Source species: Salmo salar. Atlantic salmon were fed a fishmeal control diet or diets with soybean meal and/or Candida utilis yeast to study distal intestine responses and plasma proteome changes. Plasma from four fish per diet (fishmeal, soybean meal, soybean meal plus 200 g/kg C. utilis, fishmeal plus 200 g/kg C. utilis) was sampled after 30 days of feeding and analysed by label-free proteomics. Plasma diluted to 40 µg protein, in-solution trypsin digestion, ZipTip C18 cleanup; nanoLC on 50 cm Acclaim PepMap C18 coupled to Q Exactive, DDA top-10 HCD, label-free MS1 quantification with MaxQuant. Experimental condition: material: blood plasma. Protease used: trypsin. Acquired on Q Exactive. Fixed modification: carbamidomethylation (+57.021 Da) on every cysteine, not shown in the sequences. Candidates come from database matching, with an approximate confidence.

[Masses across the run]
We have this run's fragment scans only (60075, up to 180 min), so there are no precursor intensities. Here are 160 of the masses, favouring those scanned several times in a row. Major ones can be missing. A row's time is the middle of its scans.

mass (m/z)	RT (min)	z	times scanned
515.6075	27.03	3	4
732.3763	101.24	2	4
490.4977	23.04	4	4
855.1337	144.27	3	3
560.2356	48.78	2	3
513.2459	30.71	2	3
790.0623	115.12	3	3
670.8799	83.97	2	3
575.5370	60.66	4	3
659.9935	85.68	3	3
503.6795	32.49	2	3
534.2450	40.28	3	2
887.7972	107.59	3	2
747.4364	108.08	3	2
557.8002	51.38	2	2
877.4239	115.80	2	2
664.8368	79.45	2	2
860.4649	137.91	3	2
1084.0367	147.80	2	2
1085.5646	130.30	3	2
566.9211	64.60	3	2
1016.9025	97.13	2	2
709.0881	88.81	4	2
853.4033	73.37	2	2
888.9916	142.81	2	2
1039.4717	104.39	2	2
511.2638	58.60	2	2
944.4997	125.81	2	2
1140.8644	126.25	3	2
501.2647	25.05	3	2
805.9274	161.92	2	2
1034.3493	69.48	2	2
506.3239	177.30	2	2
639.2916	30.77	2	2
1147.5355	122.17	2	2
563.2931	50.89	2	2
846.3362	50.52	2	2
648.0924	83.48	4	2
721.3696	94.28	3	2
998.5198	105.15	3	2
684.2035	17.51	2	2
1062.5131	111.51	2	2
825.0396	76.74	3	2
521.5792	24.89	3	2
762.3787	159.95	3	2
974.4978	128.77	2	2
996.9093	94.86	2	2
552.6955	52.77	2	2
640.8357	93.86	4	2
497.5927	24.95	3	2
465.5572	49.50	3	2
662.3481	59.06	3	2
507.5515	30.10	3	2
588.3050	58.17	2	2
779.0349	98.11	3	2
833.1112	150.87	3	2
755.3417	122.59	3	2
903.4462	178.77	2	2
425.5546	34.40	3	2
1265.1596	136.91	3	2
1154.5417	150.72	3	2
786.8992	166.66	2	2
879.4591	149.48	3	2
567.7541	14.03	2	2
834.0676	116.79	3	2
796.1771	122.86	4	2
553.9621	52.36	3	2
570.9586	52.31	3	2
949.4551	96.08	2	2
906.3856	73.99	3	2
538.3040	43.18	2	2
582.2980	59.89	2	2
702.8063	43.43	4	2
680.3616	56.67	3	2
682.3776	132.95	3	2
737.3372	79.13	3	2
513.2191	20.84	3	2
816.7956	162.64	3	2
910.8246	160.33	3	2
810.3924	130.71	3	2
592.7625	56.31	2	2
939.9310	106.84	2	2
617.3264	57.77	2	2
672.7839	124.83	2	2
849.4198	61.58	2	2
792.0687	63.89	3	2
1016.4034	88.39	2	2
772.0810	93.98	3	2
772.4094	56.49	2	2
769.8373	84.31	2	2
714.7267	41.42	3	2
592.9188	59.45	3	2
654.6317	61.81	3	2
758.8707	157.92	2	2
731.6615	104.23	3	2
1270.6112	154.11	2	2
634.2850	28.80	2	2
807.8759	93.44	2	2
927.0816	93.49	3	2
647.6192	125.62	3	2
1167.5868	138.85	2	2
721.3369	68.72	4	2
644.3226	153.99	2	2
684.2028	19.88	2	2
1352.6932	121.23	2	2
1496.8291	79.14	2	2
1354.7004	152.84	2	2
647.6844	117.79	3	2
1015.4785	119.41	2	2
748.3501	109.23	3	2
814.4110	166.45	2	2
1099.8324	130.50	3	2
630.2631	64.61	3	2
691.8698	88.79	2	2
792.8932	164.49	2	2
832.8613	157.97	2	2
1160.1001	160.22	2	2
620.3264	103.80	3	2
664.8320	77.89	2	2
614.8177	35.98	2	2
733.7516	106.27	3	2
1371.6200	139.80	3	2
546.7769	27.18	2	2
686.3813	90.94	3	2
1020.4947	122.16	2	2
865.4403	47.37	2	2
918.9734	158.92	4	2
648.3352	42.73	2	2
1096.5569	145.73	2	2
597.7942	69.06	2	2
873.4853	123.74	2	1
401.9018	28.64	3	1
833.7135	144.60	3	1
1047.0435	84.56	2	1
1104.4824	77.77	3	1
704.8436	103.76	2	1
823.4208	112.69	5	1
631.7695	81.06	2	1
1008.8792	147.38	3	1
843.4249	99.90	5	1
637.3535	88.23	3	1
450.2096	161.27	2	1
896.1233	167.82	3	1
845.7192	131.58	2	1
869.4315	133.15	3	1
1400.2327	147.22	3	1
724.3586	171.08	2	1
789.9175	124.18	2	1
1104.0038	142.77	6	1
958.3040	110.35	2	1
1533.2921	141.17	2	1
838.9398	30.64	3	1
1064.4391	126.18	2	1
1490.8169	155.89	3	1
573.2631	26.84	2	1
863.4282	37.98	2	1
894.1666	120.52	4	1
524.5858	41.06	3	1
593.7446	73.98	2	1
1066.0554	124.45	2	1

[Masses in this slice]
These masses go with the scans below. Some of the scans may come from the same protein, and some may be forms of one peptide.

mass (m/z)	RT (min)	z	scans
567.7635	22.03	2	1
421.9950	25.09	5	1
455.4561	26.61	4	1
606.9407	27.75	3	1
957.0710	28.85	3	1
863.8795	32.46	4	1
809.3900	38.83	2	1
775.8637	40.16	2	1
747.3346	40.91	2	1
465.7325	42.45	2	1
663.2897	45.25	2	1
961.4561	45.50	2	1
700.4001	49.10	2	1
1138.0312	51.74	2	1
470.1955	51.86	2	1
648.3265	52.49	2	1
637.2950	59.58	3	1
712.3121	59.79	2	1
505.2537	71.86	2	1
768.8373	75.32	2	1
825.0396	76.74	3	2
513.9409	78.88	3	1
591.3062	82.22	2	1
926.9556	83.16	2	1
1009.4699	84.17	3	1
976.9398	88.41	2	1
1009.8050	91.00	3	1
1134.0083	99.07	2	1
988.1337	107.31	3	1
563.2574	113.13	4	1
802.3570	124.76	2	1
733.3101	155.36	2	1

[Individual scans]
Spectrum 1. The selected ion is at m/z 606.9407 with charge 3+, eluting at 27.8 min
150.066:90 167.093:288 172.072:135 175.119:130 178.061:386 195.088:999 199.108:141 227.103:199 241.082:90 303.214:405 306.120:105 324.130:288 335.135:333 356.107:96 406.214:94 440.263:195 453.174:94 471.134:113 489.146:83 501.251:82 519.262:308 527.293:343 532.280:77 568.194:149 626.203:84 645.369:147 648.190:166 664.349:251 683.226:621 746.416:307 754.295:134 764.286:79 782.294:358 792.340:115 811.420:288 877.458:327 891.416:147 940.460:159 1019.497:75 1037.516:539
Possible sequences:
#1 GHEEDDVPEFHSHGVK (0.99)
Assigned peaks:
b2 195.088
b6 683.226
y9 1037.516
b7 782.294
y5 527.293
y9++ 519.262
b3 324.130
a2 167.093
y7 811.420
y6 664.349
internal PE 227.103
y4 440.263
y8 940.460
b5 568.194
internal PE-CO 199.108
a7 754.295
b3-H2O 306.120
y7++ 406.214
b4 453.174
internal EEDD 489.146
b7-H2O 764.286
y9-H2O 1019.497

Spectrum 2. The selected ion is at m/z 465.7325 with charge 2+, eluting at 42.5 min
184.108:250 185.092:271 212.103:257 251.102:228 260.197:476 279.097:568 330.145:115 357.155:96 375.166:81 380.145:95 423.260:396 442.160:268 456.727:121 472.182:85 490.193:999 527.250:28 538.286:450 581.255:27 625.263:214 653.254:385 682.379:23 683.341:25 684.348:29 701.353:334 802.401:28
Possible sequences:
#1 QTYDYLK (0.99)
Assigned peaks:
b4-H2O 490.193
internal YD 279.097
y2 260.197
y4 538.286
y3 423.260
b5-H2O 653.254
y5 701.353
internal YDY 442.160
b2-H2O 212.103
internal YD-CO 251.102
precursor-H2O++ 456.727
internal TYD 380.145
b3-H2O 375.166
y6 802.401
y5-H2O 683.341

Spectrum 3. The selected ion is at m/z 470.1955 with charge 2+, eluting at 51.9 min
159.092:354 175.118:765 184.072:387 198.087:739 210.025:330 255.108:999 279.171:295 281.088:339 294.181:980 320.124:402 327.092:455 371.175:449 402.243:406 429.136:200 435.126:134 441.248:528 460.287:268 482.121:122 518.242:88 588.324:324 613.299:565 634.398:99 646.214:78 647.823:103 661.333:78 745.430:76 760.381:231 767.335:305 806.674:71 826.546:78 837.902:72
Possible sequences:
#1 GDGD[Dehydrated]GDFFK (0.75)
#2 GD[Dehydrated]GDGDFFK (0.10)
Localization is not certain.
Assigned peaks (first sequence):
y2 294.181
y5 613.299
y3 441.248
b4 327.092
internal GDF 320.124
y7 767.335
b7 646.214

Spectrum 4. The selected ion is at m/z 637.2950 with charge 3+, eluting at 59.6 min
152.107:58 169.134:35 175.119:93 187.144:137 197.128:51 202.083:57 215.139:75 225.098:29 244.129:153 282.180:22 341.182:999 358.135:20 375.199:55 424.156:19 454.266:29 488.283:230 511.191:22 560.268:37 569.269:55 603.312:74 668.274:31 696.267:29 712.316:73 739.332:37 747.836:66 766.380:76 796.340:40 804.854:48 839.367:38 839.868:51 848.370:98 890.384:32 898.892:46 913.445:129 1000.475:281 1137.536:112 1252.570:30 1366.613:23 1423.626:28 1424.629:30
Possible sequences:
#1 LTSNAGNDHSFYDLAER (0.99)
Assigned peaks:
y8 1000.475
y4 488.283
a2 187.144
y7 913.445
y9 1137.536
y15++ 848.370
y1 175.119
y6 766.380
b2 215.139
y5 603.312
y12++ 712.316
y13++ 747.836
internal SN 202.083
y9++ 569.269
y3 375.199
y15-NH3++ 839.868
b2-H2O 197.128
y14++ 804.854
y16++ 898.892
y14-NH3++ 796.340
y15-H2O++ 839.367
y9-H2O++ 560.268
y13-NH3++ 739.332
y16-NH3++ 890.384
y12 isotope 1424.629
y10 1252.570
internal HS 225.098
y12 1423.626
y11 1366.613
internal AGND 358.135
internal GNDH 424.156

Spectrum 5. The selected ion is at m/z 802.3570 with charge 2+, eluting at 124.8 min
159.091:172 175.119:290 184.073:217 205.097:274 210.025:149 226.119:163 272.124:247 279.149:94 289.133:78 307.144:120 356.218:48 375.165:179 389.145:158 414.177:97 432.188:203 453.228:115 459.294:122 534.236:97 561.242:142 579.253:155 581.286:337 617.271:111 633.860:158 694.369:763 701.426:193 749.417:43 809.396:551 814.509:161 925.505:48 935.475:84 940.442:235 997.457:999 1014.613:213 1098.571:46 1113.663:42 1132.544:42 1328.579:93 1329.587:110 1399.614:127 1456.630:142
Possible sequences:
#1 FGAD[Dehydrated]SFGMDLGAFMR (0.75)
#2 FGADS[Dehydrated]FGMDLGAFMR (0.10)
Localization is not certain.
Assigned peaks (first sequence):
y9 997.457
y6 694.369
y7 809.396
y5 581.286
y1 175.119
b2 205.097
y8 940.442
internal D[Dehydrated]SFG 389.145
y14 1456.630
y13 1399.614
y3 453.228
y12 isotope 1329.587
y12 1328.579
y2-NH3 289.133

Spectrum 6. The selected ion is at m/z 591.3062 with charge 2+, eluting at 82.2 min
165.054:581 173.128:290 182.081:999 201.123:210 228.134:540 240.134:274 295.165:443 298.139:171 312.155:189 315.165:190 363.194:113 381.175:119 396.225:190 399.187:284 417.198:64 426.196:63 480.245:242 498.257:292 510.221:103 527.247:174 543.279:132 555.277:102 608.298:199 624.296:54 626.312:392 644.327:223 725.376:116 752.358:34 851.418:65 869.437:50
Possible sequences:
#1 VQSVETVGSLY (0.99)
Assigned peaks:
y1 182.081
b2 228.134
y2 295.165
b6-H2O 626.312
internal TV-CO 173.128
b6 644.327
internal TV 201.123
b3 315.165
b4-H2O 396.225
b3-NH3 298.139
b5 543.279
b7-H2O 725.376
internal SVET 417.198
b9-H2O 869.437

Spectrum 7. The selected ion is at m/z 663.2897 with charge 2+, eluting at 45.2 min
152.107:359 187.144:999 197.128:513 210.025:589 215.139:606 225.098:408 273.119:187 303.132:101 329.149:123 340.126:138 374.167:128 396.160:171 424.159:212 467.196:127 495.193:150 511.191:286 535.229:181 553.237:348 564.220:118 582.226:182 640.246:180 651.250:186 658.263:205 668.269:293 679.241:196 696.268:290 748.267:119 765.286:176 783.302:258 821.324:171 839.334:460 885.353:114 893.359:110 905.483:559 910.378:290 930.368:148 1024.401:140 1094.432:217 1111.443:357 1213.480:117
Against scan 4, the neutral mass is about 584.30 Da lighter. Shared peaks include that scan's b2. Moved by the same mass: that scan's y7 to 329.149 (y2 here), y9 to 553.237 (y4 here), y10 to 668.269 (y5 here), y12 to 839.334 (y7 here).
Possible sequences:
#1 LTSNAGNDHSFY (0.99)
Assigned peaks:
a2 187.144
b2 215.139
b2-H2O 197.128
y7 839.334
internal HS 225.098
y10 1111.443
y4 553.237
y5 668.269
y8 910.378
y10-NH3 1094.432
internal GNDH 424.159
internal SNA 273.119
y4-H2O 535.229
y6-NH3 765.286
y7-H2O 821.324
y9 1024.401
internal DHS 340.126
internal TSNA 374.167
y2 329.149
b9-NH3 893.359
internal TSN 303.132

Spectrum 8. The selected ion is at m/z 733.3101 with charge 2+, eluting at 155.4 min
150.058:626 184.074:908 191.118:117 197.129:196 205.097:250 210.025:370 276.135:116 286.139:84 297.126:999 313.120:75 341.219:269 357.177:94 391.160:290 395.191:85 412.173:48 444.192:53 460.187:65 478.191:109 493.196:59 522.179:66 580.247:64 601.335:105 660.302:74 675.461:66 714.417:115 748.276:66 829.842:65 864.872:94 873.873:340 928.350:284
Possible sequences:
#1 FGADSFGMDLGAFM (0.99)
Assigned peaks:
y2 297.126
y1 150.058
b4 391.160
b9 928.350
b2 205.097
b3 276.135
b5 478.191
internal DLGA 357.177
internal DLG 286.139
b5-H2O 460.187

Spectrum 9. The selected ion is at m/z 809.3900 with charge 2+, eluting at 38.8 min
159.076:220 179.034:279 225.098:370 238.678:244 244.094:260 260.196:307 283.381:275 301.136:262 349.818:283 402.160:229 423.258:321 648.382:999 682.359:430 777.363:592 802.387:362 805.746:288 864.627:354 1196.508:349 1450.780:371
Relative to scan 2, this peptide measures about 687.31 Da heavier. The peaks in common include scan 2's y2, y3 and y6.
Possible sequences:
#1 SADQASKQTYDYLK (0.90)
Assigned peaks:
y6 802.387
y3 423.258
y2 260.196
b4 402.160
b2 159.076

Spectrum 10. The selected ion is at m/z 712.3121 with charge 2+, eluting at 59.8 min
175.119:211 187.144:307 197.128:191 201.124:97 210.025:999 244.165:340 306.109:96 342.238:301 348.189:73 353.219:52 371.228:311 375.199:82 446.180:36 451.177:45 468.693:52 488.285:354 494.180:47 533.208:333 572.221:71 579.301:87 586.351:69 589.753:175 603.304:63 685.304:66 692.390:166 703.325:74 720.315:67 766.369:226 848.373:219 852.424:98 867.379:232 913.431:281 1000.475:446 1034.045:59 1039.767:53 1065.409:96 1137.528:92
Compared with scan 4, the neutral mass is about 486.25 Da lighter. The peaks in common include scan 4's y1, y3, y4, y5, y6, y7, y8 and y9.
Possible sequences:
#1 GNDHSFYDLAER (0.99)
Assigned peaks:
y8 1000.475
y4 488.285
y7 913.431
y6 766.369
y1 175.119
y9 1137.528
y3 375.199
y5 603.304

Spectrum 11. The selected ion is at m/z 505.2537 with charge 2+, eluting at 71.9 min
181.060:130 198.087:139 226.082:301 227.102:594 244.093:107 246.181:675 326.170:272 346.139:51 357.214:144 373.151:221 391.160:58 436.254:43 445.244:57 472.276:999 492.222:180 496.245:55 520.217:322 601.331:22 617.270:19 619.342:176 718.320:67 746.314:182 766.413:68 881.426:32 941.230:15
Possible sequences:
#1 QDFFPEVK (0.99)
Assigned peaks:
y4 472.276
y2 246.181
internal PE 227.102
b4-H2O 520.217
b2-H2O 226.082
internal PEV 326.170
b3-H2O 373.151
b6-H2O 746.314
y5 619.342
y3-H2O 357.214
b2 244.093
y6 766.413
b3 391.160
precursor-H2O++ 496.245
y5-H2O 601.331
b5-H2O 617.270

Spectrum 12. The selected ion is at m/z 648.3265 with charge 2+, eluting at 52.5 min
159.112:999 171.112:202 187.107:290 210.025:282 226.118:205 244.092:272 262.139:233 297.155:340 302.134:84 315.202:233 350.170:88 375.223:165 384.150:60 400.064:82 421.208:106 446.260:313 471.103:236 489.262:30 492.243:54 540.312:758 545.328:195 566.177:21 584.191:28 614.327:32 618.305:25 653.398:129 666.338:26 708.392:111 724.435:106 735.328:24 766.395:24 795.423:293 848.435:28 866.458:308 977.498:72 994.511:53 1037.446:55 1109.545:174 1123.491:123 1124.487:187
Possible sequences:
#1 SVDQASYVALDK (0.99)
Assigned peaks:
a2 159.112
y4 446.260
y8 866.458
y7 795.423
b2 187.107
internal DQ 244.092
y2 262.139
internal VA 171.112
y5 545.328
y10 1109.545
y3 375.223
y6 708.392
internal ASYV 421.208
internal SYV 350.170
b3 302.134
y9-NH3 977.498
y9 994.511

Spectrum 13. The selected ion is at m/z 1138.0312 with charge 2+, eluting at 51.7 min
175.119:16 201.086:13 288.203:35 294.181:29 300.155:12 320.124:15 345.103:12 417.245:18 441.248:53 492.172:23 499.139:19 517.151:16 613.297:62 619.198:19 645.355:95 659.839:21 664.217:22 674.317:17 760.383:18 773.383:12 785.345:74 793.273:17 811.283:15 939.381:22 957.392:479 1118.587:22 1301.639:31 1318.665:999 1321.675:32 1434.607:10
Possible sequences: unassigned

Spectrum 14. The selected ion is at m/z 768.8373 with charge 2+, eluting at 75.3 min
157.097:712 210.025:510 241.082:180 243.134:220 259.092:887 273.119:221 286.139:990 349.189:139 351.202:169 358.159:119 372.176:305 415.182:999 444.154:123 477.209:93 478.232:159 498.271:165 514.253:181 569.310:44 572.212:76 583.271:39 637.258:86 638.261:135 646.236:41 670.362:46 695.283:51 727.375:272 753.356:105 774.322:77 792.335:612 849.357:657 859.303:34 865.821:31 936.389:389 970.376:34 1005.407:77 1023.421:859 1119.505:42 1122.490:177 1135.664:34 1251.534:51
Possible sequences:
#1 [Carbamyl]-IEEVSSGPGCEAMK (0.90)
Assigned peaks:
b3 415.182
b2 286.139
internal EE 259.092
y10 1023.421
b1 157.097
y8 849.357
y7 792.335
y9 936.389
b4 514.253
internal EE-H2O 241.082
y11 1122.490
y4 478.232
y3 349.189
y5 638.261
internal PGCE 444.154
internal EEV 358.159
y7-H2O 774.322
y10-H2O 1005.407
y12 1251.534
y6 695.283
internal PGCEAM 646.236
b5-H2O 583.271

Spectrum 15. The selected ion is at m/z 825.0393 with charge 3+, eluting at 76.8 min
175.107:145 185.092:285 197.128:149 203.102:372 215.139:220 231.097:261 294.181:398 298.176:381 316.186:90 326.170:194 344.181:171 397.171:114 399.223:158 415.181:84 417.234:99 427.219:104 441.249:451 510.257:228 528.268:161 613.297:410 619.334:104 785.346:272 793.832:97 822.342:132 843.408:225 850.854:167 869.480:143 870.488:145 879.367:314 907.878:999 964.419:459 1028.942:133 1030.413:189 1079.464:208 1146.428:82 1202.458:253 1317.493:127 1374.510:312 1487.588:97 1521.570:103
Possible sequences:
#1 TTITELGGGGGGGGGGMRGDGDGDFFK (0.99)
Assigned peaks:
y21++ 907.878
y22++ 964.419
y3 441.249
y5 613.297
y2 294.181
b3-H2O 298.176
b2 203.102
y20++ 879.367
b2-H2O 185.092
y7 785.346
internal TE 231.097
internal TI 215.139
y24++ 1079.464
internal ITE-H2O 326.170
internal ITE 344.181
y19++ 850.854
b5-H2O 528.268
b4-H2O 399.223
internal TI-H2O 197.128
a2 175.107
y23++ 1028.942
y18++ 822.342
b4 417.234
y17++ 793.832
b3 316.186

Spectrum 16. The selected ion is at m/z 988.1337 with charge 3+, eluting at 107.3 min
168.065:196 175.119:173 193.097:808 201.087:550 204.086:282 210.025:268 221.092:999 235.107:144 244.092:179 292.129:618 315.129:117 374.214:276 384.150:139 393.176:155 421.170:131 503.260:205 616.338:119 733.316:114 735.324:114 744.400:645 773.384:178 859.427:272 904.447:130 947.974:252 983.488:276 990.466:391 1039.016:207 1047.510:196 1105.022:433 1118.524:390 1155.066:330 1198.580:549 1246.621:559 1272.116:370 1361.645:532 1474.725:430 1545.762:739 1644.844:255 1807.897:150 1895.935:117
Possible sequences:
#1 GYAEFSVDQASYVALDKQMDQLEAQR (0.99)
Assigned peaks:
b2 221.092
a2 193.097
y13 1545.762
y6 744.400
b3 292.129
y10 1246.621
internal AE 201.087
y11 1361.645
y19++ 1105.022
y12 1474.725
y8 990.466
y9 1118.524
y3 374.214
y17++ 983.488
y7 859.427
y14 1644.844
y16++ 947.974
y18-NH3++ 1039.016
y4 503.260
y18++ 1047.510
internal DQ 244.092
y13++ 773.384
y1 175.119
a4 393.176
y15 1807.897
internal YA 235.107
b4 421.170
y15++ 904.447
y5 616.338
internal DQA 315.129

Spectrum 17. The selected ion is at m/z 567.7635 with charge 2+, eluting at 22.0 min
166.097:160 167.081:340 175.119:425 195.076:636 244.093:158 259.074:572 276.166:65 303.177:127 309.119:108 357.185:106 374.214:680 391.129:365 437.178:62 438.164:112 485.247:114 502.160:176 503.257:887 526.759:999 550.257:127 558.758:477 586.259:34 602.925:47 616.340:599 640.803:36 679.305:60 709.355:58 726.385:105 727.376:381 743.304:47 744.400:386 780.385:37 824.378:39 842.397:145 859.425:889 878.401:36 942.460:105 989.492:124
Relative to scan 16, the neutral mass is about 1827.87 Da lighter. The peaks in common include that scan's y1, y3, y4, y5, y6 and y7.
Possible sequences:
#1 QM[Oxidation]DQLEAQR (0.99)
Assigned peaks:
y7 859.425
y4 503.257
y3 374.214
y5 616.340
b2-NH3 259.074
precursor-H2O++ 558.758
y1 175.119
y6 744.400
y6-NH3 727.376
b3 391.129
b4-NH3 502.160
internal DQ 244.093
y7-NH3 842.397
y2 303.177
y4-H2O 485.247
y3-NH3 357.185
y6-H2O 726.385
y8-CH4SO 942.460
b6-H2O 743.304

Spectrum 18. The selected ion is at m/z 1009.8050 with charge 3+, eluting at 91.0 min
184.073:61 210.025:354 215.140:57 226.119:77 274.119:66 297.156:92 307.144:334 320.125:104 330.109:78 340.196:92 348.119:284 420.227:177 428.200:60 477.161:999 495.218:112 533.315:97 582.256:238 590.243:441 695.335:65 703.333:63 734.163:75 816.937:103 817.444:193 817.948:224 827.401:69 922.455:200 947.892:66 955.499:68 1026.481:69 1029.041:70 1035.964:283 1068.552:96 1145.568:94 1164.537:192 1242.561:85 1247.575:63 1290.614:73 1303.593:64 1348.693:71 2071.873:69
Possible sequences:
#1 GMGGLGGGLGSLGGGDFTSTGHQTTQ[Deamidated]ISSCTK (0.40)
#2 GMGGLGGGLGSLGGGDFTSTGHQTTQISSCTK as its M+1 isotope (0.10)
A deamidated peptide is hard to tell from a heavier isotope of the unmodified one.
Assigned peaks (first sequence):
y20++ 1035.964
y5 582.256
y23++ 1164.537
y4 495.218
y9 1026.481
y6 695.335

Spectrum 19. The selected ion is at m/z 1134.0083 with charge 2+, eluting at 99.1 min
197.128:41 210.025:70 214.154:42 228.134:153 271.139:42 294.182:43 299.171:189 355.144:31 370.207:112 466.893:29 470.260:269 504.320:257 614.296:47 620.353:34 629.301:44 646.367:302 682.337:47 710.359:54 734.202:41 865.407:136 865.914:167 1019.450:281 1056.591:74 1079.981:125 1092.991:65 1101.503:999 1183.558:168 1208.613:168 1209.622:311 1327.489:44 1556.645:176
Possible sequences:
#1 TGGAADRFGADSFGMDLGAFM[Oxidation]R as its M+1 isotope (0.60)
Assigned peaks:
precursor-CH4SO++ 1101.503
y6-CH4SO 646.367
b11 1019.450
b16 1556.645
y11-CH4SO 1183.558
y6 710.359
b7 629.301

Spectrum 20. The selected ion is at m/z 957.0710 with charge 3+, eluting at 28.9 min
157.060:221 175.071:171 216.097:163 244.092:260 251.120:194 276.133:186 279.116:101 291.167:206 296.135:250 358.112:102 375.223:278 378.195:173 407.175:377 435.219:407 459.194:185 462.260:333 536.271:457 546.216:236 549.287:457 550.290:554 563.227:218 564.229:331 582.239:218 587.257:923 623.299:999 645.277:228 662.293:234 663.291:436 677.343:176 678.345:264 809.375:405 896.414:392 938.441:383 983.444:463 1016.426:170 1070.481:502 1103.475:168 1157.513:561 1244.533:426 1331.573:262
Possible sequences:
#1 GTHYQPSTSGSSSSSSSSSSSSWSTGSGSK (0.99)
Assigned peaks:
y7 623.299
b5 587.257
y12 1157.513
y11 1070.481
y10 983.444
y6 536.271
y13 1244.533
y5 435.219
y8 809.375
y9 896.414
y14 1331.573
b3 296.135
internal SS-H2O 157.060
y3 291.167
b4 459.194
y4 378.195
internal SS 175.071
b10 1016.426
b11 1103.475

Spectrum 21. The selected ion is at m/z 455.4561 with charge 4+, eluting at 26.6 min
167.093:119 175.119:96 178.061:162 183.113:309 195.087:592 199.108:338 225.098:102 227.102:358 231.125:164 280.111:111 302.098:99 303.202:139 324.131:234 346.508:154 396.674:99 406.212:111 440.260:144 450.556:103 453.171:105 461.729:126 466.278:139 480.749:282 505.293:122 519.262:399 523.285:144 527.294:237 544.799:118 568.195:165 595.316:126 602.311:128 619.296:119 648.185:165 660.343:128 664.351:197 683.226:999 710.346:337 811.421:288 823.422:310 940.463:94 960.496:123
The same neutral mass as scan 1, in a different charge state. The peaks in common include scan 1's b6, y4, y5, y6, y7, y7++, y8 and y9++.
Possible sequences:
#1 GHEEDDVPEFHSHGVK (0.99)
Assigned peaks:
b6 683.226
b2 195.087
y9++ 519.262
internal PE 227.102
internal PE-CO 199.108
y7 811.421
y5 527.294
b3 324.131
y6 664.351
b5 568.195
y9+++ 346.508
y4 440.260
y3 303.202
y8-H2O++ 461.729
a2 167.093
y7++ 406.212
b4 453.171
internal HS 225.098
y8 940.463

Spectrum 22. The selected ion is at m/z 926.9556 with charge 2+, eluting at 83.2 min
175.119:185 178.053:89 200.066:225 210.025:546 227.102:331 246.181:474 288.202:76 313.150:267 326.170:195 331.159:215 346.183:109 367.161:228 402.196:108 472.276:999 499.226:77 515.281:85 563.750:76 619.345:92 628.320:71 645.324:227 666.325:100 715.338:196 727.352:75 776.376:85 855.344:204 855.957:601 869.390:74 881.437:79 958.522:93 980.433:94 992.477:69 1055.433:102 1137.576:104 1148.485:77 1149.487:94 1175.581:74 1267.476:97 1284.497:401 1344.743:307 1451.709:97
Possible sequences:
#1 [Carbamyl]-SSLAGEQKQDFFPEVK (0.40)
Assigned peaks:
y4 472.276
y2 246.181
b3-H2O 313.150
b2-H2O 200.066
b3 331.159
internal PEV 326.170
b4 402.196
y9 1137.576
y12 1451.709
y5 619.345
y7 881.437
y8-NH3 992.477

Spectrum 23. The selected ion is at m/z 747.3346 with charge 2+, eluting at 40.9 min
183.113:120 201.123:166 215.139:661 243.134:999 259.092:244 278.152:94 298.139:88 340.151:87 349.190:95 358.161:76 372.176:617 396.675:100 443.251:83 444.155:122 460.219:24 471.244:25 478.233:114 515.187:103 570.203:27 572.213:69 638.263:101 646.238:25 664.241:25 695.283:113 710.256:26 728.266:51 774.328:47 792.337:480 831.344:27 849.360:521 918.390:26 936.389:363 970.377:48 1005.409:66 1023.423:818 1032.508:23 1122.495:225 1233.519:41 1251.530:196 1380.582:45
Relative to scan 14, this peptide measures about 43.01 Da lighter. The peaks in common include that scan's y5, y6, y7, y8, y9, y10, y11 and y12. Moved by the same mass: scan 14's b2 to 243.134, b3 to 372.176, b4 to 471.244.
Possible sequences:
#1 IEEVSSGPGCEAMK (0.99)
Assigned peaks:
b2 243.134
y10 1023.423
a2 215.139
b3 372.176
y8 849.360
y7 792.337
y9 936.389
internal EE 259.092
y11 1122.495
y12 1251.530
internal PGCE 444.155
y4 478.233
y6 695.283
internal PGCEA 515.187
y5 638.263
y7++ 396.675
y3 349.190
y2 278.152
internal EEV-H2O 340.151
a4 443.251
internal EEV 358.161
y10-H2O 1005.409
y7-H2O 774.328
y13 1380.582
y12-H2O 1233.519
y8-H2O 831.344
b4 471.244
y4-H2O 460.219

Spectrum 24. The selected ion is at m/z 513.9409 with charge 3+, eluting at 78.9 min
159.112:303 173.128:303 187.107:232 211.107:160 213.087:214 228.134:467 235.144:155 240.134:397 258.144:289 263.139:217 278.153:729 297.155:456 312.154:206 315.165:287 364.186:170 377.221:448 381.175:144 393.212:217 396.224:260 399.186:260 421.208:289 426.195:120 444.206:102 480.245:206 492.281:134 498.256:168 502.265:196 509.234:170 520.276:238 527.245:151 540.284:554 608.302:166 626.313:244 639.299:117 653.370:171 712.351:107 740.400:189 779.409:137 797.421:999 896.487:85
Relative to scan 6, this peptide measures about 358.20 Da heavier. Recurring here: that scan's b2 and b3. Shifted by that mass: scan 6's y1 to 540.284 (y4 here), y2 to 653.370 (y5 here).
Possible sequences:
#1 VQSVETVGSLYVMK (0.99)
Assigned peaks:
y7 797.421
y2 278.153
y4 540.284
b2 228.134
b3-H2O 297.155
y3 377.221
internal TVG-H2O 240.134
internal SV-CO 159.112
internal TVG 258.144
internal GSLY 421.208
b3 315.165
b4-H2O 396.224
b6-H2O 626.313
internal SV 187.107
internal YV 263.139
y6 740.400
y5 653.370
internal SLY 364.186
b2-NH3 211.107
internal YV-CO 235.144
y7-H2O 779.409
internal QSVE 444.206
y8 896.487

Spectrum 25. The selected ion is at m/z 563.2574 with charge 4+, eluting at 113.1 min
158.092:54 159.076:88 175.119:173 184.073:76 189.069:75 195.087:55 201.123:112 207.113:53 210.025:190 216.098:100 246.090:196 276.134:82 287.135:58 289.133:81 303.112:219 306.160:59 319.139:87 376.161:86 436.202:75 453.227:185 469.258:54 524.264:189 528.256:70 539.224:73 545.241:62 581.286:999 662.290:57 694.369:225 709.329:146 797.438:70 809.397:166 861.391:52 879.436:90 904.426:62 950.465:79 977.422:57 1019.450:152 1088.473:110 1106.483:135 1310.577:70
Possible sequences:
#1 TGGAADRFGADSFGMDLGAFMR (0.99)
Assigned peaks:
y5 581.286
y6 694.369
y4 524.264
y3 453.227
y1 175.119
y7 809.397
b11 1019.450
b12 1106.483
b12-H2O 1088.473
b3 216.098
b2 159.076
internal FGA 276.134
y2-NH3 289.133
y3-NH3 436.202
internal GM 189.069
b14 1310.577
b10 904.426
y2 306.160
b4 287.135
y1-NH3 158.092

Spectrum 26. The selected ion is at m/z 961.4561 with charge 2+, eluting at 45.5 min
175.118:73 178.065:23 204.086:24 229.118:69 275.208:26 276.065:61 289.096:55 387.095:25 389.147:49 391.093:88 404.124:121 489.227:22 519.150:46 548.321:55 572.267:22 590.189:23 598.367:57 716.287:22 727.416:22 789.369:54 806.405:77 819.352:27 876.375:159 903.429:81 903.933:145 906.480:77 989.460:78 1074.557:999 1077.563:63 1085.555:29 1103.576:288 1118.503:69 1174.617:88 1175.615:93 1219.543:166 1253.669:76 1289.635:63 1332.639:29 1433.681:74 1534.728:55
Possible sequences:
#1 DGSKTTITELGGGGGGGGGGMR (0.90)
Assigned peaks:
b11 1103.576
y15 1219.543
y12 876.375
y21++ 903.933
y13 989.460
y17 1433.681
y1 175.118
y14 1118.503
y18 1534.728
y16 1332.639
b11-H2O 1085.555
y11 819.352
b6-H2O 572.267
b5 489.227

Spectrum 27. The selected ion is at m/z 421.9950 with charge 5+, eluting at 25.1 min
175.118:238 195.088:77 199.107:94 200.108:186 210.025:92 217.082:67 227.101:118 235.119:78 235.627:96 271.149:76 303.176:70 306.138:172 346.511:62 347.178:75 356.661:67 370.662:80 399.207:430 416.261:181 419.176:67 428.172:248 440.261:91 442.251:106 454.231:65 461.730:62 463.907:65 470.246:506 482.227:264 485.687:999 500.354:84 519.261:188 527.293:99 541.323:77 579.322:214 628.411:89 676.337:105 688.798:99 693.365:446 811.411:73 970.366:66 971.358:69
Relative to scan 1, the neutral mass is about 287.14 Da heavier. Recurring here: scan 1's y4, y5, y7 and y9++. Shifted by that mass: scan 1's b2 to 482.227 (b4 here), b6 to 970.366 (b8 here).
Possible sequences:
#1 MRGHEEDDVPEFHSHGVK (0.99)
Assigned peaks:
b8++ 485.687
b4 482.227
b7++ 428.172
y9++ 519.261
b5++ 306.138
internal PE 227.101
y5 527.293
internal PE-CO 199.107
y4 440.261
b6++ 370.662
internal GH 195.088
y7+++ 271.149
y7 811.411
b7-H2O++ 419.176
b8 970.366
a4 454.231
y9+++ 346.511
y8-H2O++ 461.730

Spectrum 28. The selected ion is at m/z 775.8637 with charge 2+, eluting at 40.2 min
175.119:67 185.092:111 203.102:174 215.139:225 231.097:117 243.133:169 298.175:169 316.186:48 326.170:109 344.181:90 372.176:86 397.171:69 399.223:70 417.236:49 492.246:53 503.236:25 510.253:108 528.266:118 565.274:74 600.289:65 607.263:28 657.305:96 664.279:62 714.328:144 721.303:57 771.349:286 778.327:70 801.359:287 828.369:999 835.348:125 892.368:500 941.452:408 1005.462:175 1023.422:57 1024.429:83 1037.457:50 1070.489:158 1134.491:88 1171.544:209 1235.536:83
Compared with scan 15, the neutral mass is about 922.38 Da lighter. The peaks in common include scan 15's b2, b3 and b4. Moved by the same mass, divided by the ion's charge: that scan's y22++ to 503.236 (y13++ here).
Possible sequences:
#1 TTITELGGGGGGGGGGM[Oxidation]R (0.99)
Assigned peaks:
y12-CH4SO 828.369
y12 892.368
y13-CH4SO 941.452
y11-CH4SO 771.349
y15-CH4SO 1171.544
y13 1005.462
b2 203.102
b3-H2O 298.175
y10-CH4SO 714.328
y11 835.348
b5-H2O 528.266
b2-H2O 185.092
internal ITE-H2O 326.170
y9-CH4SO 657.305
internal ITE 344.181
y14 1134.491
y15 1235.536
y10 778.327
b4-H2O 399.223
y1 175.119
y8-CH4SO 600.289
y8 664.279
y9 721.303
b4 417.236
b3 316.186
y7 607.263
y13++ 503.236

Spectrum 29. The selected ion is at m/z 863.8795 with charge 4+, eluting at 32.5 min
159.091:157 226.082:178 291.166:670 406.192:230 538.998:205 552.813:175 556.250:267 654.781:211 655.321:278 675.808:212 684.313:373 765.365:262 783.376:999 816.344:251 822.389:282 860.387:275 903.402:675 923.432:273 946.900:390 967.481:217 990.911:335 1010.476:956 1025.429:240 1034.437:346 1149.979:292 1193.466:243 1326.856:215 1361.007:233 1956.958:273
Possible sequences:
#1 VPGTHYQPSTSGSSSSSSSSSSSSWSTGSGSKDGSK (0.90)
Assigned peaks:
b7 783.376
y11 1010.476
y19++ 903.402
y3 291.166
y20++ 946.900
y9 822.389
b6 655.321
y10 923.432
internal PGTHY 556.250
y8 765.365
y22-NH3++ 1025.429
y4 406.192
b9 967.481
Imm-W 159.091

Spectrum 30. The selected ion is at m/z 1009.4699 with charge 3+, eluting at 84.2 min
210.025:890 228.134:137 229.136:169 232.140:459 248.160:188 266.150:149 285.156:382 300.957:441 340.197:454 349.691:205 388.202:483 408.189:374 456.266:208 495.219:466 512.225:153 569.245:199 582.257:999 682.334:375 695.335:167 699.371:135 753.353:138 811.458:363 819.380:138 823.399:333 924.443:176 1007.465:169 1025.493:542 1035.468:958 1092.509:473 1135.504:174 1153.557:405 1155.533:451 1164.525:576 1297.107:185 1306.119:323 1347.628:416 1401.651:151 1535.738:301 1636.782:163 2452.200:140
Possible sequences:
#1 GMGGLGGGLGSLGGGDFTSTGHQTTQISSCTK (0.90)
Assigned peaks:
y5 582.257
y20++ 1035.468
y9 1025.493
y4 495.219
y23-NH3++ 1155.533
y12 1347.628
y10 1153.557
internal GGLG 285.156
b9-H2O 682.334
y3 408.189
y7 823.399
y27++ 1306.119
y14 1535.738
b8-H2O 569.245
y2 248.160
y27-H2O++ 1297.107
y8 924.443
y22++ 1135.504
y9-H2O 1007.465
y6 695.335
y15 1636.782
b7-H2O 512.225
internal GGL 228.134

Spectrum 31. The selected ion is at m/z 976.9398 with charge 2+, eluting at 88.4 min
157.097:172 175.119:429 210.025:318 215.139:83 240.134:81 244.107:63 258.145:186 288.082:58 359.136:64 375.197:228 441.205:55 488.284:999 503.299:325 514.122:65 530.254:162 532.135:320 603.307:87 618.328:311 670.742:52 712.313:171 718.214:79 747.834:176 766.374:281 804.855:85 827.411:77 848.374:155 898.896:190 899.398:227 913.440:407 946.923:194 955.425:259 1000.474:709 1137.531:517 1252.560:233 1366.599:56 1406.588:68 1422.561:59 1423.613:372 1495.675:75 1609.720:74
Against scan 4, this peptide measures about 43.00 Da heavier. Shared peaks include that scan's y10, y11, y12, y12++, y13++, y14++, y15++ and y16++. Moved by the same mass: scan 4's b2 to 258.145.
Possible sequences:
#1 [Carbamyl]-LTSNAGNDHSFYDLAER (0.90)
Assigned peaks:
y4 488.284
y8 1000.474
y9 1137.531
y1 175.119
y7 913.440
y12 1423.613
y6 766.374
y10 1252.560
y3 375.197
y16++ isotope 899.398
y16++ 898.896
b2 258.145
y13++ 747.834
b1 157.097
y12++ 712.313
b5 530.254
y15++ 848.374
y5 603.307
y14++ 804.855
b2-H2O 240.134
y12-NH3 1406.588
y11 1366.599
b4-H2O 441.205

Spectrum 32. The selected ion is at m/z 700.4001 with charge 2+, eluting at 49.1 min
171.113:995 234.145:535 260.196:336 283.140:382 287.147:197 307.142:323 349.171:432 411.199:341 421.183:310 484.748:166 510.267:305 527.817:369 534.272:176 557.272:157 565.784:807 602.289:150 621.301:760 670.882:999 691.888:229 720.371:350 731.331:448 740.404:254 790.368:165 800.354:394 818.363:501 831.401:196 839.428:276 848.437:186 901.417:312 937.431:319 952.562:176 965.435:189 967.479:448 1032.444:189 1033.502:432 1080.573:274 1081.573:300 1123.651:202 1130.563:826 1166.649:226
Possible sequences: no confident match

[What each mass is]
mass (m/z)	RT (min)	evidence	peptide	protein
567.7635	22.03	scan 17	QM[Oxidation]DQLEAQR	Fibrinogen alpha chain (A0A1S3N9Y0)
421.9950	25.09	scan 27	MRGHEEDDVPEFHSHGVK	Fibrinogen alpha chain (A0A1S3N9Y0)
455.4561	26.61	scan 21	GHEEDDVPEFHSHGVK	Fibrinogen alpha chain (A0A1S3N9Y0)
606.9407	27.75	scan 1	GHEEDDVPEFHSHGVK	Fibrinogen alpha chain (A0A1S3N9Y0)
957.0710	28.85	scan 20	GTHYQPSTSGSSSSSSSSSSSSWSTGSGSK	Fibrinogen alpha chain (A0A1S3N9Y0)
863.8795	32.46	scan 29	VPGTHYQPSTSGSSSSSSSSSSSSWSTGSGSKDGSK	Fibrinogen alpha chain (A0A1S3N9Y0)
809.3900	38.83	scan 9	SADQASKQTYDYLK	Fibrinogen alpha chain (A0A1S3N9Y0)
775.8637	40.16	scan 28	TTITELGGGGGGGGGGM[Oxidation]R	Fibrinogen alpha chain (A0A1S3N9Y0)
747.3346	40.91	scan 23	IEEVSSGPGCEAMK	Fibrinogen alpha chain (A0A1S3N9Y0)
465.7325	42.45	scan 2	QTYDYLK	Fibrinogen alpha chain (A0A1S3N9Y0)
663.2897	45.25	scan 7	LTSNAGNDHSFY	Fibrinogen alpha chain (A0A1S3N9Y0)
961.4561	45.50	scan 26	DGSKTTITELGGGGGGGGGGMR	Fibrinogen alpha chain (A0A1S3N9Y0)
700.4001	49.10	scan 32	not assigned	-
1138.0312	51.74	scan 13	not assigned	-
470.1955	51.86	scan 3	GDGD[Dehydrated]GDFFK (site uncertain)	Fibrinogen alpha chain (A0A1S3N9Y0)
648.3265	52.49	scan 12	SVDQASYVALDK	Fibrinogen alpha chain (A0A1S3N9Y0)
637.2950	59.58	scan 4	LTSNAGNDHSFYDLAER	Fibrinogen alpha chain (A0A1S3N9Y0)
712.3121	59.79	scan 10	GNDHSFYDLAER	Fibrinogen alpha chain (A0A1S3N9Y0)
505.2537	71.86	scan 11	QDFFPEVK	Fibrinogen alpha chain (A0A1S3N9Y0)
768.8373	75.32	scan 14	[Carbamyl]-IEEVSSGPGCEAMK	Fibrinogen alpha chain (A0A1S3N9Y0)
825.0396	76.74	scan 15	TTITELGGGGGGGGGGMRGDGDGDFFK	Fibrinogen alpha chain (A0A1S3N9Y0)
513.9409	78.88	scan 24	VQSVETVGSLYVMK	Fibrinogen alpha chain (A0A1S3N9Y0)
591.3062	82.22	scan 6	VQSVETVGSLY	Fibrinogen alpha chain (A0A1S3N9Y0)
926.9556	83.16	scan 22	[Carbamyl]-SSLAGEQKQDFFPEVK (only a guess)	Fibrinogen alpha chain (A0A1S3N9Y0), if the peptide is right
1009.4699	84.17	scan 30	GMGGLGGGLGSLGGGDFTSTGHQTTQISSCTK	Fibrinogen alpha chain (A0A1S3N9Y0)
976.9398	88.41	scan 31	[Carbamyl]-LTSNAGNDHSFYDLAER	Fibrinogen alpha chain (A0A1S3N9Y0)
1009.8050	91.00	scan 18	GMGGLGGGLGSLGGGDFTSTGHQTTQ[Deamidated]ISSCTK (only a guess)	Fibrinogen alpha chain (A0A1S3N9Y0), if the peptide is right
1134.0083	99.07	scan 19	TGGAADRFGADSFGMDLGAFM[Oxidation]R as its M+1 isotope (uncertain)	Fibrinogen alpha chain (A0A1S3N9Y0), if the peptide is right
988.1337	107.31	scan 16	GYAEFSVDQASYVALDKQMDQLEAQR	Fibrinogen alpha chain (A0A1S3N9Y0)
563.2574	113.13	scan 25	TGGAADRFGADSFGMDLGAFMR	Fibrinogen alpha chain (A0A1S3N9Y0)
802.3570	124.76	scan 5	FGAD[Dehydrated]SFGMDLGAFMR (site uncertain)	Fibrinogen alpha chain (A0A1S3N9Y0)
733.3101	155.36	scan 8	FGADSFGMDLGAFM	Fibrinogen alpha chain (A0A1S3N9Y0)

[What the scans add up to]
- Scans 1, 2, 3, 4, 5, 6, 7, 8, 9, 10, 11, 12, 14, 15, 16, 17, 20, 21, 23, 24, 25, 26, 27, 28, 29, 30 and 31: 24 peptides of Fibrinogen alpha chain (LOC106578169, A0A1S3N9Y0). These scans cover residues 98-111, 114-130, 183-222, 245-252, 274-368, 385-398 and 446-483 of its 503 residues. Scans 18, 19 and 22 may belong here too.